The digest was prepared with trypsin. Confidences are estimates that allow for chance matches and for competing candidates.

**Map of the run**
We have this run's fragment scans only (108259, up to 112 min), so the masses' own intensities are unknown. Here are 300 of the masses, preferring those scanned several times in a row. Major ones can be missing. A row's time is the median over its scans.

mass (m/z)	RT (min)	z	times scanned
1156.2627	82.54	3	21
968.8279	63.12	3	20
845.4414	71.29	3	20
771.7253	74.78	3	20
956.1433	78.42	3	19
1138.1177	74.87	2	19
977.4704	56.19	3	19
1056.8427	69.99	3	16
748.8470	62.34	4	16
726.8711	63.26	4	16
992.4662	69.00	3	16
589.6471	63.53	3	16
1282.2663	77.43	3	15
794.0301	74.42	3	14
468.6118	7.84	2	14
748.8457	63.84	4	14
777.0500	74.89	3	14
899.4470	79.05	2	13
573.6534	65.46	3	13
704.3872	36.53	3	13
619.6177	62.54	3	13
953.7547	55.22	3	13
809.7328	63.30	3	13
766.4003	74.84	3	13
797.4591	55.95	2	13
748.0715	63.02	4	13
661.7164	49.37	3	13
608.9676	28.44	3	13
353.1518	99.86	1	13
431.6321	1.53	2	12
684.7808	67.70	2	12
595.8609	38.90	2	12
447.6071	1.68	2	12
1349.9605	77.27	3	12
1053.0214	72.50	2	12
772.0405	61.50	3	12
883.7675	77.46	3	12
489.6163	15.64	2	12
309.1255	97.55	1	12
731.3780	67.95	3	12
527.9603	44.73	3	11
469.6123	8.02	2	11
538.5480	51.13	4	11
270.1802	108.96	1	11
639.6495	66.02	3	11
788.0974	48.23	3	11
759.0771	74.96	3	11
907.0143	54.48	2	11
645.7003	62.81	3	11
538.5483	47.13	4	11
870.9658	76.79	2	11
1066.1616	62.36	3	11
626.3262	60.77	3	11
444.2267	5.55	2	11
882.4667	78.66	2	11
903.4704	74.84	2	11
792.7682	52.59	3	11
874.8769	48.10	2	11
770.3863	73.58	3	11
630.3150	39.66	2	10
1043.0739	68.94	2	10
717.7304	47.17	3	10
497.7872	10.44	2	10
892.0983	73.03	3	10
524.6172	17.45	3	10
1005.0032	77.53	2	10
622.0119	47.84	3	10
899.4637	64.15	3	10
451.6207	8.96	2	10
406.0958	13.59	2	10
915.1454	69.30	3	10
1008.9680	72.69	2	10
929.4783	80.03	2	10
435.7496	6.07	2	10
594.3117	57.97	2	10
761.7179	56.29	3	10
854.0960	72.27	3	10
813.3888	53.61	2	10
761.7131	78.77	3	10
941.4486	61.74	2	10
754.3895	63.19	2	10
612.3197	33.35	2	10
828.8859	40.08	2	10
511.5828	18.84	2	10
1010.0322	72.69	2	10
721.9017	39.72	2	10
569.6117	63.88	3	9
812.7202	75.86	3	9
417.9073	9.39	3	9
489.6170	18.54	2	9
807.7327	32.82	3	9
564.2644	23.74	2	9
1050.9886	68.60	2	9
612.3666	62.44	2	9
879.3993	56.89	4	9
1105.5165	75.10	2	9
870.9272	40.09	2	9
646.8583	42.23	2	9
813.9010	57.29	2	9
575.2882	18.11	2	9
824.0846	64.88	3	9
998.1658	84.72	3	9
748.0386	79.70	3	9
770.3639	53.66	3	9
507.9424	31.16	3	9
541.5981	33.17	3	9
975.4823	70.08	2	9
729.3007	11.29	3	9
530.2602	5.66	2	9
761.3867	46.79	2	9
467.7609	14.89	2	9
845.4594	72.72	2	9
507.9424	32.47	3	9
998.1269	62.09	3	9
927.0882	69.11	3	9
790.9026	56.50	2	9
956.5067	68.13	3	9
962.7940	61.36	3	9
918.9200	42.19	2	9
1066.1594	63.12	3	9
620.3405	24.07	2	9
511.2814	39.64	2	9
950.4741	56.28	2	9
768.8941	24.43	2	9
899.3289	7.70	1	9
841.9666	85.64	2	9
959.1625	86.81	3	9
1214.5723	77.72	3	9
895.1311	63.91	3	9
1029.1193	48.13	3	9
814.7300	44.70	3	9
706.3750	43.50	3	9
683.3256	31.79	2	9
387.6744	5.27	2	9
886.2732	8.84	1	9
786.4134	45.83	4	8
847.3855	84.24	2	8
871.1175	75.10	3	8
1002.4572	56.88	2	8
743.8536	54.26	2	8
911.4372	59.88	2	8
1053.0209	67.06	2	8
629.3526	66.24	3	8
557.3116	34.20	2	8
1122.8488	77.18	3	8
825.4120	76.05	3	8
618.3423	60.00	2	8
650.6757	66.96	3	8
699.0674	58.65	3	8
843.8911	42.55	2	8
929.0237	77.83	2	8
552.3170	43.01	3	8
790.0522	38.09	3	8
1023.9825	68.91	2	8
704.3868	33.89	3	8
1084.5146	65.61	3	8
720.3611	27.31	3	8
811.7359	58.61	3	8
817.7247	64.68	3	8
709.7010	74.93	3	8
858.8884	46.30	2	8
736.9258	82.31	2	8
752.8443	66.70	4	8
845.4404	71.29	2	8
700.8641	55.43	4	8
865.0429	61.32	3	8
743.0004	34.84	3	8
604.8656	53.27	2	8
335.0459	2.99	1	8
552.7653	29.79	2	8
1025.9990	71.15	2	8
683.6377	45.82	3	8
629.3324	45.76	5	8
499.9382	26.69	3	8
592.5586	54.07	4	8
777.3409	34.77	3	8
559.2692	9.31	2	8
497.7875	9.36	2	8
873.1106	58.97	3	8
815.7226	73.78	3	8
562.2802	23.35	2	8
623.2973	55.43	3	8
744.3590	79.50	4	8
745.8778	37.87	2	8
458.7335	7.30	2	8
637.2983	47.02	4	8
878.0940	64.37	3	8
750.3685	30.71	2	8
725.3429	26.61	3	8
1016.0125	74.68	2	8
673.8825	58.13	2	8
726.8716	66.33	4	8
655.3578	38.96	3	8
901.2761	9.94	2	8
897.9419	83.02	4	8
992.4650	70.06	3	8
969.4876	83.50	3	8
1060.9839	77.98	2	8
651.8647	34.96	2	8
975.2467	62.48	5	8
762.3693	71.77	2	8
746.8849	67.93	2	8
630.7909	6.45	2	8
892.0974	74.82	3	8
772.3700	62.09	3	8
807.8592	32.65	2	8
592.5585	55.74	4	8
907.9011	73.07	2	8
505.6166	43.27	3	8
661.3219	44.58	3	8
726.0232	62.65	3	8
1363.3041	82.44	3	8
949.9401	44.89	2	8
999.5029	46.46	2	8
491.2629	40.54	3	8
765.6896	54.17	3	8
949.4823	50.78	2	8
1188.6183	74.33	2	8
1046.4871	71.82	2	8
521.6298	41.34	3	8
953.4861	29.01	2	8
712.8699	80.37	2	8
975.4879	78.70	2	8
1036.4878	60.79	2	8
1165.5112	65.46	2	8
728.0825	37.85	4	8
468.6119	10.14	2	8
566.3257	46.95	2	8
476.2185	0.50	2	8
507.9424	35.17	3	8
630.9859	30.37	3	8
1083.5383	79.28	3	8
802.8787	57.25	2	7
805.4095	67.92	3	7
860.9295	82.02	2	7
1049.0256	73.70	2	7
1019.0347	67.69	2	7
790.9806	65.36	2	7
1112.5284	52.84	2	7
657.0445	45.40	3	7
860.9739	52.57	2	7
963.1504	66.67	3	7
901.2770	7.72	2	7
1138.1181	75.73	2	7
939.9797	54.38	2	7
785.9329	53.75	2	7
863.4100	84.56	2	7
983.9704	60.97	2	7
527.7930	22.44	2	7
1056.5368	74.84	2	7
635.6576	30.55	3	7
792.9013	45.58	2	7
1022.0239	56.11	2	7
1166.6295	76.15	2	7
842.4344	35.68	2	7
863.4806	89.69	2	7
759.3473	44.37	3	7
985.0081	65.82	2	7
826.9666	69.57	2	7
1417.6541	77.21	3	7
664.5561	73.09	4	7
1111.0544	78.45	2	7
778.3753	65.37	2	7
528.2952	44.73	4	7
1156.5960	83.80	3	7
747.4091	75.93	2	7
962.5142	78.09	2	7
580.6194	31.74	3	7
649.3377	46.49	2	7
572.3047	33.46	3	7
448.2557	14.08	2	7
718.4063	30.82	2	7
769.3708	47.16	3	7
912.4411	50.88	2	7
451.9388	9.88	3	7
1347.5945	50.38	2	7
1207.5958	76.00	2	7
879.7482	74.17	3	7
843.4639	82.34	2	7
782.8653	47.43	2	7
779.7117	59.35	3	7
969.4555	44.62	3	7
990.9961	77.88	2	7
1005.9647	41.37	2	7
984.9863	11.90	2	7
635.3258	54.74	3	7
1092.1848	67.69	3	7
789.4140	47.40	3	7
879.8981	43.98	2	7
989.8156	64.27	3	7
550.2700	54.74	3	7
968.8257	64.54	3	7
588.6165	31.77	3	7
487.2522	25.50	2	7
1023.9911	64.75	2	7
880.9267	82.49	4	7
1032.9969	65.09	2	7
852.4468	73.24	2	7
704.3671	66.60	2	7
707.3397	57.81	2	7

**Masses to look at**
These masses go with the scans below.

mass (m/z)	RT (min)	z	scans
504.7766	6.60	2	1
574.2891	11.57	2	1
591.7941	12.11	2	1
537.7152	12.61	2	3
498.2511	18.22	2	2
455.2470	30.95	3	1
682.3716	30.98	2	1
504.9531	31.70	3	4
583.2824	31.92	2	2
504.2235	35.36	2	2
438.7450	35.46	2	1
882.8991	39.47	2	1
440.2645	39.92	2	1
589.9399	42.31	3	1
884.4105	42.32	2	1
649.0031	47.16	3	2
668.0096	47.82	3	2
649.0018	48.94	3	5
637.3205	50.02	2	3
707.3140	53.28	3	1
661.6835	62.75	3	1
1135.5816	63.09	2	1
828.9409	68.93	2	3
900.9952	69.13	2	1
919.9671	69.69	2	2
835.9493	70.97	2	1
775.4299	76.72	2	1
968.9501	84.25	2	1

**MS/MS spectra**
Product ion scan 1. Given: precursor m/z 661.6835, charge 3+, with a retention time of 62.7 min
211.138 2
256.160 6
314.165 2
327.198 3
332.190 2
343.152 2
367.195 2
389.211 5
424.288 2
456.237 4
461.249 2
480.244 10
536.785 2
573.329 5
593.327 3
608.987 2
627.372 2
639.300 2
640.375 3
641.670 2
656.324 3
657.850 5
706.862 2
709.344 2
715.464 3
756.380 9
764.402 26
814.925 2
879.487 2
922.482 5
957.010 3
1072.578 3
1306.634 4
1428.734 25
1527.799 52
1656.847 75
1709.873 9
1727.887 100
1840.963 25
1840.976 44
Marked peaks: 332.190 (y3); 389.211 (y4); 573.329 (y6); 480.244 (y9 2+); 1072.578 (y10); 536.785 (y10 2+); 593.327 (y11 2+); 657.850 (y12 2+); 1428.734 (y13); 1527.799 (y14); 764.402 (y14 2+); 1656.847 (y15); 1727.887 (y16); 1840.976 (y17); 256.160 (b3); 327.198 (b4); 456.237 (b5); 1709.873 (y16-H2O); 314.165 (int. LAE)
Top candidate: AALAEVNELLDRDLAGNAK [0.99]

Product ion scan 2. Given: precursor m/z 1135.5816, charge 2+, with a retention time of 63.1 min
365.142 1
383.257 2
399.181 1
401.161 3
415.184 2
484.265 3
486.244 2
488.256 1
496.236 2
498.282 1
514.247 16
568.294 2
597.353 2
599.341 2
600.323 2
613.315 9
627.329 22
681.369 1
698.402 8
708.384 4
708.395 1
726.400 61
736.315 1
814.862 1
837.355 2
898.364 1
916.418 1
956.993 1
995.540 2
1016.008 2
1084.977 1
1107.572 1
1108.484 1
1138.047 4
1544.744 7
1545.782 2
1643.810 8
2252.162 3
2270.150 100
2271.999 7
Marked peaks: 736.315 (y5); 837.355 (y6); 1544.744 (y13); 1643.810 (y14); 956.993 (y17 2+); 415.184 (b4); 514.247 (b5); 627.329 (b6); 726.400 (b7); 995.540 (b10); 496.236 (b5-H2O); 708.395 (b7-H2O); 698.402 (a7); 401.161 (int. EDGV)
Top candidate: IEDGVIVPATEPVITC[+57.0215]QC[+57.0215]LR [0.90]

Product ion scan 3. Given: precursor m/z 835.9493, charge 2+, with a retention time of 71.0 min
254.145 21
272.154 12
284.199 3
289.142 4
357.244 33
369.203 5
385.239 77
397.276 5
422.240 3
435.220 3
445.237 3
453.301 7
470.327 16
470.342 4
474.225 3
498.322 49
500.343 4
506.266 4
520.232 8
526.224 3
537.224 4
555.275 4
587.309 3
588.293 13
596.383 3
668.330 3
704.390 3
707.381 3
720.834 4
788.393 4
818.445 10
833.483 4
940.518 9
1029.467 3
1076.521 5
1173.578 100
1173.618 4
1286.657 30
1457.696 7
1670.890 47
Marked peaks: nothing assigned
Top candidate: unidentified

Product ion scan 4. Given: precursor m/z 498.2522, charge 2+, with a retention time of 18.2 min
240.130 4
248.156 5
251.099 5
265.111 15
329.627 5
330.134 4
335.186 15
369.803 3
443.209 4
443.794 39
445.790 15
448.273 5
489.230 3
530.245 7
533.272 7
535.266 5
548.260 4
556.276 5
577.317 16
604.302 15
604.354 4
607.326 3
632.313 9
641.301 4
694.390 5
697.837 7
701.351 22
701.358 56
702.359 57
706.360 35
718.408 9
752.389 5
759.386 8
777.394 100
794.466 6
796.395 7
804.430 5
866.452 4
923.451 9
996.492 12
Marked peaks: 248.156 (y2); 335.186 (y3); 448.273 (y4); 577.317 (y5); 706.360 (y6); 777.394 (y7); 759.386 (y7-H2O); 443.209 (int. AEEL)
Top candidate: AFAEELSTK [0.99]

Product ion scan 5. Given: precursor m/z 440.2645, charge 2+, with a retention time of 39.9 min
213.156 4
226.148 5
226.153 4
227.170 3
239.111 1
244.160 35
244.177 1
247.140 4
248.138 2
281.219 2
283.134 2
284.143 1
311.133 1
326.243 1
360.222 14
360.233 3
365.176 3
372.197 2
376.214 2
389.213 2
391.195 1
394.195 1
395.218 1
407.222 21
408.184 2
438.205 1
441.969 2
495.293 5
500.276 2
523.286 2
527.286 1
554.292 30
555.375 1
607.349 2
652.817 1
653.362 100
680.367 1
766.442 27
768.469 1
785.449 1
Marked peaks: 244.160 (y2); 407.222 (y3); 554.292 (y4); 653.362 (y5); 766.442 (y6); 227.170 (b2); 326.243 (b3); 226.153 (y2-H2O); 389.213 (y3-H2O); 213.156 (int. IV); 247.140 (int. VF); 360.222 (int. IVF); 523.286 (int. IVFY)
Top candidate: IIVFYPK [0.85]

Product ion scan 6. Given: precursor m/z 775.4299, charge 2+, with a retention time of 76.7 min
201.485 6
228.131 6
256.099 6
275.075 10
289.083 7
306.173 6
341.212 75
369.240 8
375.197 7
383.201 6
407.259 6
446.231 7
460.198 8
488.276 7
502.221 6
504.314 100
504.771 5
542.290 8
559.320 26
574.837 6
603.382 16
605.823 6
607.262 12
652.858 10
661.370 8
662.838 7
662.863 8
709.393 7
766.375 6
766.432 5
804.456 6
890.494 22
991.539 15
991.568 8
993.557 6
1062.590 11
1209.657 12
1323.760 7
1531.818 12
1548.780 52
Marked peaks: 407.259 (y3); 504.314 (y4); 603.382 (y5); 890.494 (y8); 991.539 (y9); 1062.590 (y10); 1209.657 (y11); 228.131 (b2); 341.212 (b3); 488.276 (b4); 559.320 (b5); 652.858 (y12-H2O 2+); 709.393 (y13-H2O 2+); 542.290 (b5-NH3); 766.432 (precursor-H2O 2+)
Top candidate: NILFATSEAVPFIK [0.99]

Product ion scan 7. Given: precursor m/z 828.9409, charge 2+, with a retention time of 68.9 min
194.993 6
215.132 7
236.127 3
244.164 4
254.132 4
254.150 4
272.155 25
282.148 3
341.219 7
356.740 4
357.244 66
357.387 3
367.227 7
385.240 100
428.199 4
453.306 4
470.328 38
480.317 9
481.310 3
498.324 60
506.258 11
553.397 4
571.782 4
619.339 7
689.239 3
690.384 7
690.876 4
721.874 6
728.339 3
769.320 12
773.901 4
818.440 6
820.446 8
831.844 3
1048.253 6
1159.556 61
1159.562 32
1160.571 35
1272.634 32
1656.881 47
Marked peaks: 506.258 (y4); 619.339 (y5); 690.384 (y6); 818.440 (y7); 1159.562 (y10); 1272.634 (y11); 721.874 (y13 2+); 215.132 (b2); 272.155 (b3); 385.240 (b4); 498.324 (b5); 254.150 (b3-H2O); 367.227 (b4-H2O); 480.317 (b5-H2O); 244.164 (a3); 357.244 (a4); 470.328 (a5); 1160.571 (y10 isotope)
Top candidate: LTGIIPEDQAIDLMK [0.99]

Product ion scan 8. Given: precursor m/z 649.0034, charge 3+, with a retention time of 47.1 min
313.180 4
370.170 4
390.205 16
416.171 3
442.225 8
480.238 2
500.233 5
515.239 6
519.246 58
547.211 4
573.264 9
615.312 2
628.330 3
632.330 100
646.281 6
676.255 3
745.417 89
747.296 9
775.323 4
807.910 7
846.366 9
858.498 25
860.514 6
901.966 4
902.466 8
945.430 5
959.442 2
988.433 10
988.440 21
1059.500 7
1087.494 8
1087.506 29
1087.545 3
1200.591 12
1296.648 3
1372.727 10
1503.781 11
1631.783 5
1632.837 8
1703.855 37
Marked peaks: 390.205 (y3); 519.246 (y4); 632.330 (y5); 745.417 (y6); 858.498 (y7); 1372.727 (y12); 1503.781 (y13); 1632.837 (y14); 1703.855 (y15); 901.966 (y16 2+); 442.225 (b5); 573.264 (b6); 988.440 (b10); 1087.506 (b11); 1200.591 (b12); 615.312 (y5-NH3); 807.910 (y14-H2O 2+); 1296.648 (b13-NH3); 902.466 (y16 2+ isotope)
Top candidate: AAVAEMKDGDVILLENTR [0.99]

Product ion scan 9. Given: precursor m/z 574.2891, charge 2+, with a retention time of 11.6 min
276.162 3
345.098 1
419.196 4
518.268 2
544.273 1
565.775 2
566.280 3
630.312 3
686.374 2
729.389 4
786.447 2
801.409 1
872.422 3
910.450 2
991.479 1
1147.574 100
Marked peaks: 276.162 (y2); 630.312 (y6); 729.389 (y7); 991.479 (y9); 419.196 (b3); 518.268 (b4); 686.374 (b6); 872.422 (b8); 565.775 (precursor-NH3 2+); 1147.574 (precursor); 566.280 (precursor-NH3 2+ isotope)
Top candidate: RFDVPAGETR [0.99]

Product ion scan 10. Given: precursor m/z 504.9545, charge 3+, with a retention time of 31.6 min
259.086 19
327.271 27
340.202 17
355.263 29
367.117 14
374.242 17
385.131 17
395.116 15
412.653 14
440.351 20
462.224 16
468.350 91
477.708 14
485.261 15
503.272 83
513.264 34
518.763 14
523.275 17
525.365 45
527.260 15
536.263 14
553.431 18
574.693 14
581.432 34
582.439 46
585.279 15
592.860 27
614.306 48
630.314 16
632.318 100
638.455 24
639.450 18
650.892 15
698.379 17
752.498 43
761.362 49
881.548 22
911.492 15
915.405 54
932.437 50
Marked peaks: 374.242 (y3); 503.272 (y4); 632.318 (y5); 761.362 (y6); 932.437 (y8); 355.263 (b3); 468.350 (b4); 581.432 (b5); 638.455 (b6); 752.498 (b7); 881.548 (b8); 485.261 (y4-H2O); 614.306 (y5-H2O); 915.405 (y8-NH3); 327.271 (a3)
Top candidate: KIILIGNEEEINK [0.99]

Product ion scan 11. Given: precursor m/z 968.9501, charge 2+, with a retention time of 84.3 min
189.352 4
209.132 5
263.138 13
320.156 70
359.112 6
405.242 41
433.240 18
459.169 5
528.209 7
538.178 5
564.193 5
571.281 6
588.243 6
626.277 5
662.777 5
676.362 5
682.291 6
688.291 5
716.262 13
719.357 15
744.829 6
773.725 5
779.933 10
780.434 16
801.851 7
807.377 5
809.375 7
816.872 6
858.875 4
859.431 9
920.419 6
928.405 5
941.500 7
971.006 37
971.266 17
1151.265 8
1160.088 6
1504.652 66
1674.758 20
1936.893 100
Marked peaks: 571.281 (y4); 1504.652 (y13); 809.375 (y14 2+); 1674.758 (y15); 263.138 (b2); 320.156 (b3); 433.240 (b4); 920.419 (b9); 1936.893 (precursor)
Top candidate: VYGLPMDSGPMAFFYNK [0.90]

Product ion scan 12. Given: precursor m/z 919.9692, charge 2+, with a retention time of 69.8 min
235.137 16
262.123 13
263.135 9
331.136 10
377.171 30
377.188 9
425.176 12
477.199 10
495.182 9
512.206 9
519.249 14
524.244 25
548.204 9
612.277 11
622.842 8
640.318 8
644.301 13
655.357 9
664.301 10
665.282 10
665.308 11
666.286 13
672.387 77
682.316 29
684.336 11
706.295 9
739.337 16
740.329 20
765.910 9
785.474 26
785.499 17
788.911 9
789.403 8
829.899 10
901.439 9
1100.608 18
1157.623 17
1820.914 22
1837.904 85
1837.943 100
Marked peaks: 1100.608 (y10); 1157.623 (y11); 788.911 (y15 2+); 263.135 (b2); 377.188 (b3); 524.244 (b4); 682.316 (b6); 739.337 (b7); 664.301 (b6-H2O); 665.282 (b6-NH3)
Top candidate: VYNFSAGPAVLPEPVLK plus a potassium ion in place of a proton (+37.956 Da), site not determined [0.40]

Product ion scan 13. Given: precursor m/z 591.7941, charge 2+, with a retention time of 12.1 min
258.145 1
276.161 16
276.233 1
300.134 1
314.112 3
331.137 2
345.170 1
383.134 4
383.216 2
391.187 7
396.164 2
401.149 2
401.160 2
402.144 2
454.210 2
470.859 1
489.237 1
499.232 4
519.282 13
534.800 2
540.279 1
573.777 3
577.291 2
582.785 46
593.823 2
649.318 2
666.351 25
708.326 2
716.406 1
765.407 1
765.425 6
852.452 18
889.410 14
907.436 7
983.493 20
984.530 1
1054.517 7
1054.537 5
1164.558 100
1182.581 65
Marked peaks: 276.161 (y2); 391.187 (y3); 519.282 (y4); 666.351 (y5); 765.425 (y6); 383.216 (y6 2+); 852.452 (y7); 983.493 (y8); 1054.537 (y9); 331.137 (b3); 907.436 (b8); 454.210 (b8 2+); 649.318 (y5-NH3); 314.112 (b3-NH3); 401.149 (b4-NH3); 499.232 (b5-H2O); 889.410 (b8-H2O); 582.785 (precursor-H2O 2+); 1182.581 (precursor)
Top candidate: QAMSVFKDTR [0.99]

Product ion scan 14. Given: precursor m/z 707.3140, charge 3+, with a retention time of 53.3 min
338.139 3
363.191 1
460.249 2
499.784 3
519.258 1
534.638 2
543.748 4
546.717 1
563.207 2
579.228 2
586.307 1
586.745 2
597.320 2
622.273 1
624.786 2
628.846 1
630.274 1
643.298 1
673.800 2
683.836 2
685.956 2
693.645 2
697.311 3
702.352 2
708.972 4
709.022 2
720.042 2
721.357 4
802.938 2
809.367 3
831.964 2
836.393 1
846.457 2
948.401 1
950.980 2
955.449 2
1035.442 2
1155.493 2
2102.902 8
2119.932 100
Marked peaks: 543.748 (y10 2+); 721.357 (y13 2+); 2119.932 (precursor)
Top candidate: C[+39.9949]YDKELLEHAANESGIC[+57.0215]K [0.35]; NAEATGGSFTKTNSMEEAFK [0.20]

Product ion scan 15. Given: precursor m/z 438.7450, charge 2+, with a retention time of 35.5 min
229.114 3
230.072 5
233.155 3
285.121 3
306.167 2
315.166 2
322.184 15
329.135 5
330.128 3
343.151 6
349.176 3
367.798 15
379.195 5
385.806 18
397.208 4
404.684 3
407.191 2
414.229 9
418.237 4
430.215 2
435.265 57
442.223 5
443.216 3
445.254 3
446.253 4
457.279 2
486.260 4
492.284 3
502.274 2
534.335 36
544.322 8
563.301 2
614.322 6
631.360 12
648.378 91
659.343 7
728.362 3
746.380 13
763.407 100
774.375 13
Marked peaks: 322.184 (y2); 435.265 (y3); 534.335 (y4); 648.378 (y5); 763.407 (y6); 229.114 (b2); 343.151 (b3); 442.223 (b4); 418.237 (y3-NH3); 631.360 (y5-NH3); 746.380 (y6-NH3); 315.166 (a3); 414.229 (a4)
Top candidate: IDNVIFR [0.98]

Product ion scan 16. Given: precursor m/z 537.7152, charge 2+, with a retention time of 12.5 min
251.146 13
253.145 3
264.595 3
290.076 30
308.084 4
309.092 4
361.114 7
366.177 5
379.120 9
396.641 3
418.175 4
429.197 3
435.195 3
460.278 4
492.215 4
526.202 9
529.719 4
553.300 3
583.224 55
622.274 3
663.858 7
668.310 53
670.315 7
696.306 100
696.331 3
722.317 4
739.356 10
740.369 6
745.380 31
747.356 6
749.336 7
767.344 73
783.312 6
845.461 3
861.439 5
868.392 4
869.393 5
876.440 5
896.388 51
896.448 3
Marked peaks: 308.084 (y2); 379.120 (y3); 492.215 (y4); 251.146 (b2); 366.177 (b3); 526.202 (b4); 583.224 (b5); 696.306 (b6); 767.344 (b7); 896.388 (b8); 290.076 (y2-H2O); 361.114 (y3-H2O); 749.336 (b7-H2O); 668.310 (a6); 868.392 (a8)
Top candidate: HIDC[+57.0215]GIAEC[+57.0215] [0.99]

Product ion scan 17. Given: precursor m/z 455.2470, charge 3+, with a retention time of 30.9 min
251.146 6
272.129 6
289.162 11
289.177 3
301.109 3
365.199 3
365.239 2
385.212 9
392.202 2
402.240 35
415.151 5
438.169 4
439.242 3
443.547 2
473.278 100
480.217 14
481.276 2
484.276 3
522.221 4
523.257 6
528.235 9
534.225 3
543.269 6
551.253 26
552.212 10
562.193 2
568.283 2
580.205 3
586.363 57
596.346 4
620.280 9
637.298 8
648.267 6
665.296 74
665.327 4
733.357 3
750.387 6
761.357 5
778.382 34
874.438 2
Marked peaks: 289.162 (y3); 402.240 (y4); 473.278 (y5); 586.363 (y6); 251.146 (b2); 365.199 (b3); 480.217 (b4); 551.253 (b5); 665.296 (b6); 778.382 (b7); 272.129 (y3-NH3); 385.212 (y4-NH3); 534.225 (b5-NH3); 648.267 (b6-NH3); 761.357 (b7-NH3); 874.438 (b8-NH3); 523.257 (a5); 637.298 (a6); 750.387 (a7); 438.169 (int. HNDA)
Top candidate: LHNDANILALGGR [0.99]

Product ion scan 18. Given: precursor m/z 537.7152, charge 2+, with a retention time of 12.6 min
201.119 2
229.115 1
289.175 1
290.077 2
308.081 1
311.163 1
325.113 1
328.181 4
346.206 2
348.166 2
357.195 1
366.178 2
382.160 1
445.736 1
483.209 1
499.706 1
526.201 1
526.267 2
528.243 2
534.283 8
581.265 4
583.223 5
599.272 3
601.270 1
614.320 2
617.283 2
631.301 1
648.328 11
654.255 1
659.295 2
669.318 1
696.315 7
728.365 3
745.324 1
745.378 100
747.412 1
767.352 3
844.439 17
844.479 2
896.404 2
The same precursor as scan 16 and at about the same time. The peaks in common include scan 16's b3, b4, b5, b6, b7 and b8.
Marked peaks: 366.178 (b3); 526.201 (b4); 583.223 (b5); 696.315 (b6); 767.352 (b7); 896.404 (b8); 290.077 (y2-H2O); 348.166 (b3-H2O)
Top candidate: HIDC[+57.0215]GIAEC[+57.0215] [0.85]

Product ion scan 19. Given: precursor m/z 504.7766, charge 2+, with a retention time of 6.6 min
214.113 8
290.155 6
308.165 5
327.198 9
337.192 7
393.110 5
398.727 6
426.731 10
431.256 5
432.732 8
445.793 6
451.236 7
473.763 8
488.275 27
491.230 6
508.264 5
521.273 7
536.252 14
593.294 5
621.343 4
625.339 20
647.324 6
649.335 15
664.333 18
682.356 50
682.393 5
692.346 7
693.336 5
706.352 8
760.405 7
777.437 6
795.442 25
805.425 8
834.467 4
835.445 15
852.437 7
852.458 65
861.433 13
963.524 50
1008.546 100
Marked peaks: 431.256 (y4); 488.275 (y5); 625.339 (y6); 682.356 (y7); 795.442 (y8); 852.458 (y9); 426.731 (y9 2+); 214.113 (b2); 327.198 (b3); 521.273 (b5); 692.346 (b7); 805.425 (b8); 835.445 (y9-NH3); 1008.546 (precursor)
Top candidate: [+57.0215]-VGLGHGNLGK [0.85]

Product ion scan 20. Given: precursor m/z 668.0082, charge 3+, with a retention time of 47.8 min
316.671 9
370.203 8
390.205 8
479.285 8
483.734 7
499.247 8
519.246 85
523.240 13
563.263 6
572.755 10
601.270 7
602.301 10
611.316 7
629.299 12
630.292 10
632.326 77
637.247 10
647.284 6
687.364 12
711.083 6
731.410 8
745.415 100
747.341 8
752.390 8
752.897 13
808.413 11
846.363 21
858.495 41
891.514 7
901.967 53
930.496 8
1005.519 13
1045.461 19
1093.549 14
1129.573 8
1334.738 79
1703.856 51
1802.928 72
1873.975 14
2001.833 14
Compared with scan 8, the neutral mass is about 57.01 Da heavier. Recurring here: scan 8's y3, y4, y5, y6, y7, y15 and y16 2+. Shifted by that mass: scan 8's b5 to 499.247, b6 to 630.292, b10 to 1045.461.
Marked peaks: 390.205 (y3); 519.246 (y4); 632.326 (y5); 316.671 (y5 2+); 745.415 (y6); 858.495 (y7); 479.285 (y8 2+); 752.390 (y13 2+); 1703.856 (y15); 1802.928 (y16); 901.967 (y16 2+); 1873.975 (y17); 370.203 (b4); 499.247 (b5); 630.292 (b6); 1045.461 (b10); 523.240 (b10 2+); 572.755 (b11 2+); 629.299 (b12 2+); 808.413 (y14-NH3 2+); 752.897 (y13 2+ isotope)
Top candidate: [+57.0215]-AAVAEMKDGDVILLENTR [0.75]

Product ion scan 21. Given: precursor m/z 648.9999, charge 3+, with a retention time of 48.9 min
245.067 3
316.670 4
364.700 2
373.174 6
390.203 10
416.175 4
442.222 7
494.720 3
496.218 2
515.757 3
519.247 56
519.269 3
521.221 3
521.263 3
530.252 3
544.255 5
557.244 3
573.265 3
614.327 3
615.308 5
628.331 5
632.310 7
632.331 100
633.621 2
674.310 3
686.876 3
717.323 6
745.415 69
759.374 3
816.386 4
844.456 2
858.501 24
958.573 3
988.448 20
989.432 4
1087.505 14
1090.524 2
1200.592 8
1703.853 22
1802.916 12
Same precursor as scan 8, but 2 min later. Shared peaks include that scan's b11, b12, y3, y4, y5, y6, y7 and y15.
Marked peaks: 390.203 (y3); 519.247 (y4); 632.331 (y5); 316.670 (y5 2+); 745.415 (y6); 858.501 (y7); 686.876 (y12 2+); 1703.853 (y15); 1802.916 (y16); 442.222 (b5); 573.265 (b6); 816.386 (b8); 988.448 (b10); 494.720 (b10 2+); 1087.505 (b11); 544.255 (b11 2+); 1200.592 (b12); 373.174 (y3-NH3); 614.327 (y5-H2O); 615.308 (y5-NH3); 364.700 (y6-NH3 2+); 416.175 (int. KDGD)
Top candidate: AAVAEMKDGDVILLENTR [0.99]

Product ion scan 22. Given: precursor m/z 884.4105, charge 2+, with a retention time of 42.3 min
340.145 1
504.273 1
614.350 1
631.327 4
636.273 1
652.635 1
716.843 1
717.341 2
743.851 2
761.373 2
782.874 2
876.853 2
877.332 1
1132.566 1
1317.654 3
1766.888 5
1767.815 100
Marked peaks: 761.373 (y6); 1317.654 (y11); 716.843 (y12 2+); 636.273 (b6); 877.332 (b8-NH3); 1767.815 (precursor); 717.341 (y12 2+ isotope)
Top candidate: GFMDGKEEIESLQER [0.90]

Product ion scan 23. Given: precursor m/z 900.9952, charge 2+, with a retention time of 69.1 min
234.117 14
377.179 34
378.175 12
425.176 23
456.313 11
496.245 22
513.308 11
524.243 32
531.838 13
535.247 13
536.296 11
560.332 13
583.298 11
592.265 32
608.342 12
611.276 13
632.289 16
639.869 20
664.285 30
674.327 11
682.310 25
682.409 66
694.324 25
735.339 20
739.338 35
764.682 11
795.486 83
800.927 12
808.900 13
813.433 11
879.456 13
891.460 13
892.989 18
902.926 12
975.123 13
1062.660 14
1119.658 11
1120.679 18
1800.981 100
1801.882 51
Marked peaks: 456.313 (y4); 682.409 (y6); 795.486 (y7); 1062.660 (y10); 531.838 (y10 2+); 1119.658 (y11); 560.332 (y11 2+); 377.179 (b3); 524.243 (b4); 611.276 (b5); 682.310 (b6); 739.338 (b7); 1800.981 (precursor); 425.176 (int. YNF)
Top candidate: VYNFSAGPAVLPEPVLK [0.99]

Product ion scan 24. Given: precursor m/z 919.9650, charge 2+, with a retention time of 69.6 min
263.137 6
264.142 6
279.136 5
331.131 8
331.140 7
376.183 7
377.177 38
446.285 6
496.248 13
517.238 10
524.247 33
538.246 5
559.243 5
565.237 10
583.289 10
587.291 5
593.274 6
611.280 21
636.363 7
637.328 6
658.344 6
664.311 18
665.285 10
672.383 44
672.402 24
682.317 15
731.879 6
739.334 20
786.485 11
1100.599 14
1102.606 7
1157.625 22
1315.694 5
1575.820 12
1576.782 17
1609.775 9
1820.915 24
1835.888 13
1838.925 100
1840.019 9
Marked peaks: 1100.599 (y10); 1157.625 (y11); 1315.694 (y13); 658.344 (y13 2+); 731.879 (y14 2+); 1576.782 (y15); 263.137 (b2); 377.177 (b3); 524.247 (b4); 611.280 (b5); 682.317 (b6); 739.334 (b7); 593.274 (b5-H2O); 664.311 (b6-H2O); 665.285 (b6-NH3); 496.248 (a4); 1838.925 (precursor)
Top candidate: VYNFSAGPAVLPEPVLK plus a calcium ion in place of two protons (+37.947 Da), site not determined [0.40]

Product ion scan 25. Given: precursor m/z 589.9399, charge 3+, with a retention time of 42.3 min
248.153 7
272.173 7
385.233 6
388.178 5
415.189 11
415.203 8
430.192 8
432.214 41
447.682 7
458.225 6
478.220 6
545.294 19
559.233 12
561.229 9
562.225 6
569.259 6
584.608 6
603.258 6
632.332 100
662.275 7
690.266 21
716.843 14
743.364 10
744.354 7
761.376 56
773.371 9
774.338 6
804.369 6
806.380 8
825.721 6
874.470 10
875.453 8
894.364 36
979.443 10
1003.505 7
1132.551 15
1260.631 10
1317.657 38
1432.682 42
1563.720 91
The same neutral mass as scan 22, at another charge and at about the same time. Recurring here: that scan's y6, y11 and y12 2+.
Marked peaks: 432.214 (y3); 545.294 (y4); 632.332 (y5); 761.376 (y6); 874.470 (y7); 1003.505 (y8); 1132.551 (y9); 1260.631 (y10); 1317.657 (y11); 1432.682 (y12); 716.843 (y12 2+); 1563.720 (y13); 894.364 (b8); 447.682 (b8 2+); 415.189 (y3-NH3); 743.364 (y6-H2O); 744.354 (y6-NH3); 773.371 (y13-H2O 2+); 603.258 (b11-H2O 2+); 430.192 (int. DGKE); 458.225 (int. ESLQ)
Top candidate: GFMDGKEEIESLQER [0.99]

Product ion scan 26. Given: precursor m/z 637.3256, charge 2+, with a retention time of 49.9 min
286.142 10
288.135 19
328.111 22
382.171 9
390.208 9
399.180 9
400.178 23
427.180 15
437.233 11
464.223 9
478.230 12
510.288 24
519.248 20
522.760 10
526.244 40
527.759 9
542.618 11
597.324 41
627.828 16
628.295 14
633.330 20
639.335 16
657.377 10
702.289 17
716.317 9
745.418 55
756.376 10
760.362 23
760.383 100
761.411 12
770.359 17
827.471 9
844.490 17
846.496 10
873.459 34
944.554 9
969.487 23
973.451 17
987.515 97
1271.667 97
Marked peaks: 510.288 (y4); 597.324 (y5); 760.383 (y6); 873.459 (y7); 437.233 (y7 2+); 987.515 (y8); 286.142 (b3); 400.178 (b4); 969.487 (y8-H2O); 382.171 (b4-H2O); 627.828 (precursor-H2O 2+)
Top candidate: DGINIYSYTVK selected as M+1 [0.99]

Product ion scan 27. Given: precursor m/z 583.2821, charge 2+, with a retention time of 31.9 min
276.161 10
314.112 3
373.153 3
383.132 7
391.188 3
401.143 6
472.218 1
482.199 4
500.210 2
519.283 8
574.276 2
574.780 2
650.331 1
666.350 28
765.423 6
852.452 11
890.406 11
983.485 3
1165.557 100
Compared with scan 13, this peptide measures about 17.02 Da lighter. Shared peaks include scan 13's y2, y3, y4, y5, y6, y7 and y8. Shifted by that mass: scan 13's b3 to 314.112, b8 to 890.406.
Marked peaks: 276.161 (y2); 391.188 (y3); 519.283 (y4); 666.350 (y5); 765.423 (y6); 852.452 (y7); 983.485 (y8); 314.112 (b3); 401.143 (b4); 500.210 (b5); 890.406 (b8); 383.132 (b4-H2O); 482.199 (b5-H2O); 472.218 (a5); 574.276 (precursor-H2O 2+); 1165.557 (precursor); 574.780 (precursor-H2O 2+ isotope)
Top candidate: [-17.0265]-QAMSVFKDTR [0.99]

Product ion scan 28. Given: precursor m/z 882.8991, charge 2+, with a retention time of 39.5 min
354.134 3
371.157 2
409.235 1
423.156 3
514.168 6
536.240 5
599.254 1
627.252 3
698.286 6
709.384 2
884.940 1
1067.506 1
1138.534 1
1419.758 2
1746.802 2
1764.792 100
Marked peaks: 409.235 (y3); 709.384 (y6); 1067.506 (y9); 1138.534 (y10); 354.134 (b3); 514.168 (b4); 627.252 (b5); 698.286 (b6); 599.254 (a5); 1764.792 (precursor)
Top candidate: [-17.0265]-QNQC[+57.0215]LAWGDGKDYVK [0.90]

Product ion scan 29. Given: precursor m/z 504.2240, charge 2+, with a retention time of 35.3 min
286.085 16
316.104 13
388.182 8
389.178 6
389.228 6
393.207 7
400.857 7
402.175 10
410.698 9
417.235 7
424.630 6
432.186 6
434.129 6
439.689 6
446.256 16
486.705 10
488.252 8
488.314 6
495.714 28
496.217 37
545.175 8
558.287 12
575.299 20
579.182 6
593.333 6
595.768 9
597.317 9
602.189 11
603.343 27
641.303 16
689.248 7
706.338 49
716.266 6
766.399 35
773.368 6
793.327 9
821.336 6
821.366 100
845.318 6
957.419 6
Marked peaks: nothing assigned
Top candidate: no reliable match

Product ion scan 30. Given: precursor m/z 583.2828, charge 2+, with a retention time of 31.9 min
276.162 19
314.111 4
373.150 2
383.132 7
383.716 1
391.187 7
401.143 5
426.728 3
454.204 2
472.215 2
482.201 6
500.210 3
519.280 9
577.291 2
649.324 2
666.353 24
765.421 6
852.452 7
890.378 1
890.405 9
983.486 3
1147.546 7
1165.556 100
The same precursor as scan 27 and at about the same time. Shared peaks include that scan's b8, y2, y3, y4, y5, y6, y7 and y8.
Marked peaks: 276.162 (y2); 391.187 (y3); 519.280 (y4); 666.353 (y5); 765.421 (y6); 852.452 (y7); 426.728 (y7 2+); 983.486 (y8); 314.111 (b3); 401.143 (b4); 500.210 (b5); 890.405 (b8); 649.324 (y5-NH3); 383.132 (b4-H2O); 482.201 (b5-H2O); 373.150 (a4); 472.215 (a5); 1165.556 (precursor)
Top candidate: [-17.0265]-QAMSVFKDTR [0.99]

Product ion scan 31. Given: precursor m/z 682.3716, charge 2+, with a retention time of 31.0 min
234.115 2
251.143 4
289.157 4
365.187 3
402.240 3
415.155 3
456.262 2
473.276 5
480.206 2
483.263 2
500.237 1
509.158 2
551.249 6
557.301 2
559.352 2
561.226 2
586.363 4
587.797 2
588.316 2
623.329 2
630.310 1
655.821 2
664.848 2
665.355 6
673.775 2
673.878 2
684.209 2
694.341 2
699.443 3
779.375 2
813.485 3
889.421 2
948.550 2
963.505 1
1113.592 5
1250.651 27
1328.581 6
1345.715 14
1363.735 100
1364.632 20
Same neutral mass as scan 17, in a different charge state and at about the same time. Shared peaks include that scan's b2, b4, b5, y3, y4, y5 and y6.
Marked peaks: 289.157 (y3); 402.240 (y4); 473.276 (y5); 586.363 (y6); 699.443 (y7); 813.485 (y8); 1113.592 (y11); 557.301 (y11 2+); 1250.651 (y12); 251.143 (b2); 365.187 (b3); 480.206 (b4); 551.249 (b5); 456.262 (y5-NH3); 1363.735 (precursor); 415.155 (int. NDAN)
Top candidate: LHNDANILALGGR [0.99]

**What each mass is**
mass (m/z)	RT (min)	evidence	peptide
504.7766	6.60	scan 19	[+57.0215]-VGLGHGNLGK
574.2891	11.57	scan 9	RFDVPAGETR
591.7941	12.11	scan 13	QAMSVFKDTR
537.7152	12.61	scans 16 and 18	HIDC[+57.0215]GIAEC[+57.0215]
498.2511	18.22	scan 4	AFAEELSTK
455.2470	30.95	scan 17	LHNDANILALGGR
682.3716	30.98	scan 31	LHNDANILALGGR
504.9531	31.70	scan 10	KIILIGNEEEINK
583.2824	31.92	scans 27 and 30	[-17.0265]-QAMSVFKDTR
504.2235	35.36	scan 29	unassigned
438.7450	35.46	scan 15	IDNVIFR
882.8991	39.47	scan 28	[-17.0265]-QNQC[+57.0215]LAWGDGKDYVK
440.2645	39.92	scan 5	IIVFYPK
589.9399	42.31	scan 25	GFMDGKEEIESLQER
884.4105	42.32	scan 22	GFMDGKEEIESLQER
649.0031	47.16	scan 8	AAVAEMKDGDVILLENTR
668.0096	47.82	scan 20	[+57.0215]-AAVAEMKDGDVILLENTR (uncertain)
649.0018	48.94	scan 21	AAVAEMKDGDVILLENTR
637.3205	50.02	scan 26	DGINIYSYTVK selected as M+1
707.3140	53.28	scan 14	C[+39.9949]YDKELLEHAANESGIC[+57.0215]K (only a guess)
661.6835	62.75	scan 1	AALAEVNELLDRDLAGNAK
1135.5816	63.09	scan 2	IEDGVIVPATEPVITC[+57.0215]QC[+57.0215]LR
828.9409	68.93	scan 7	LTGIIPEDQAIDLMK
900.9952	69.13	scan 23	VYNFSAGPAVLPEPVLK
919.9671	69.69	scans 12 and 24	VYNFSAGPAVLPEPVLK with a calcium ion in place of two protons (+37.947 Da) (unlocalised) (only a guess)
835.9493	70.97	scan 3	unassigned
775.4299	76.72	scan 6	NILFATSEAVPFIK
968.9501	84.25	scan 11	VYGLPMDSGPMAFFYNK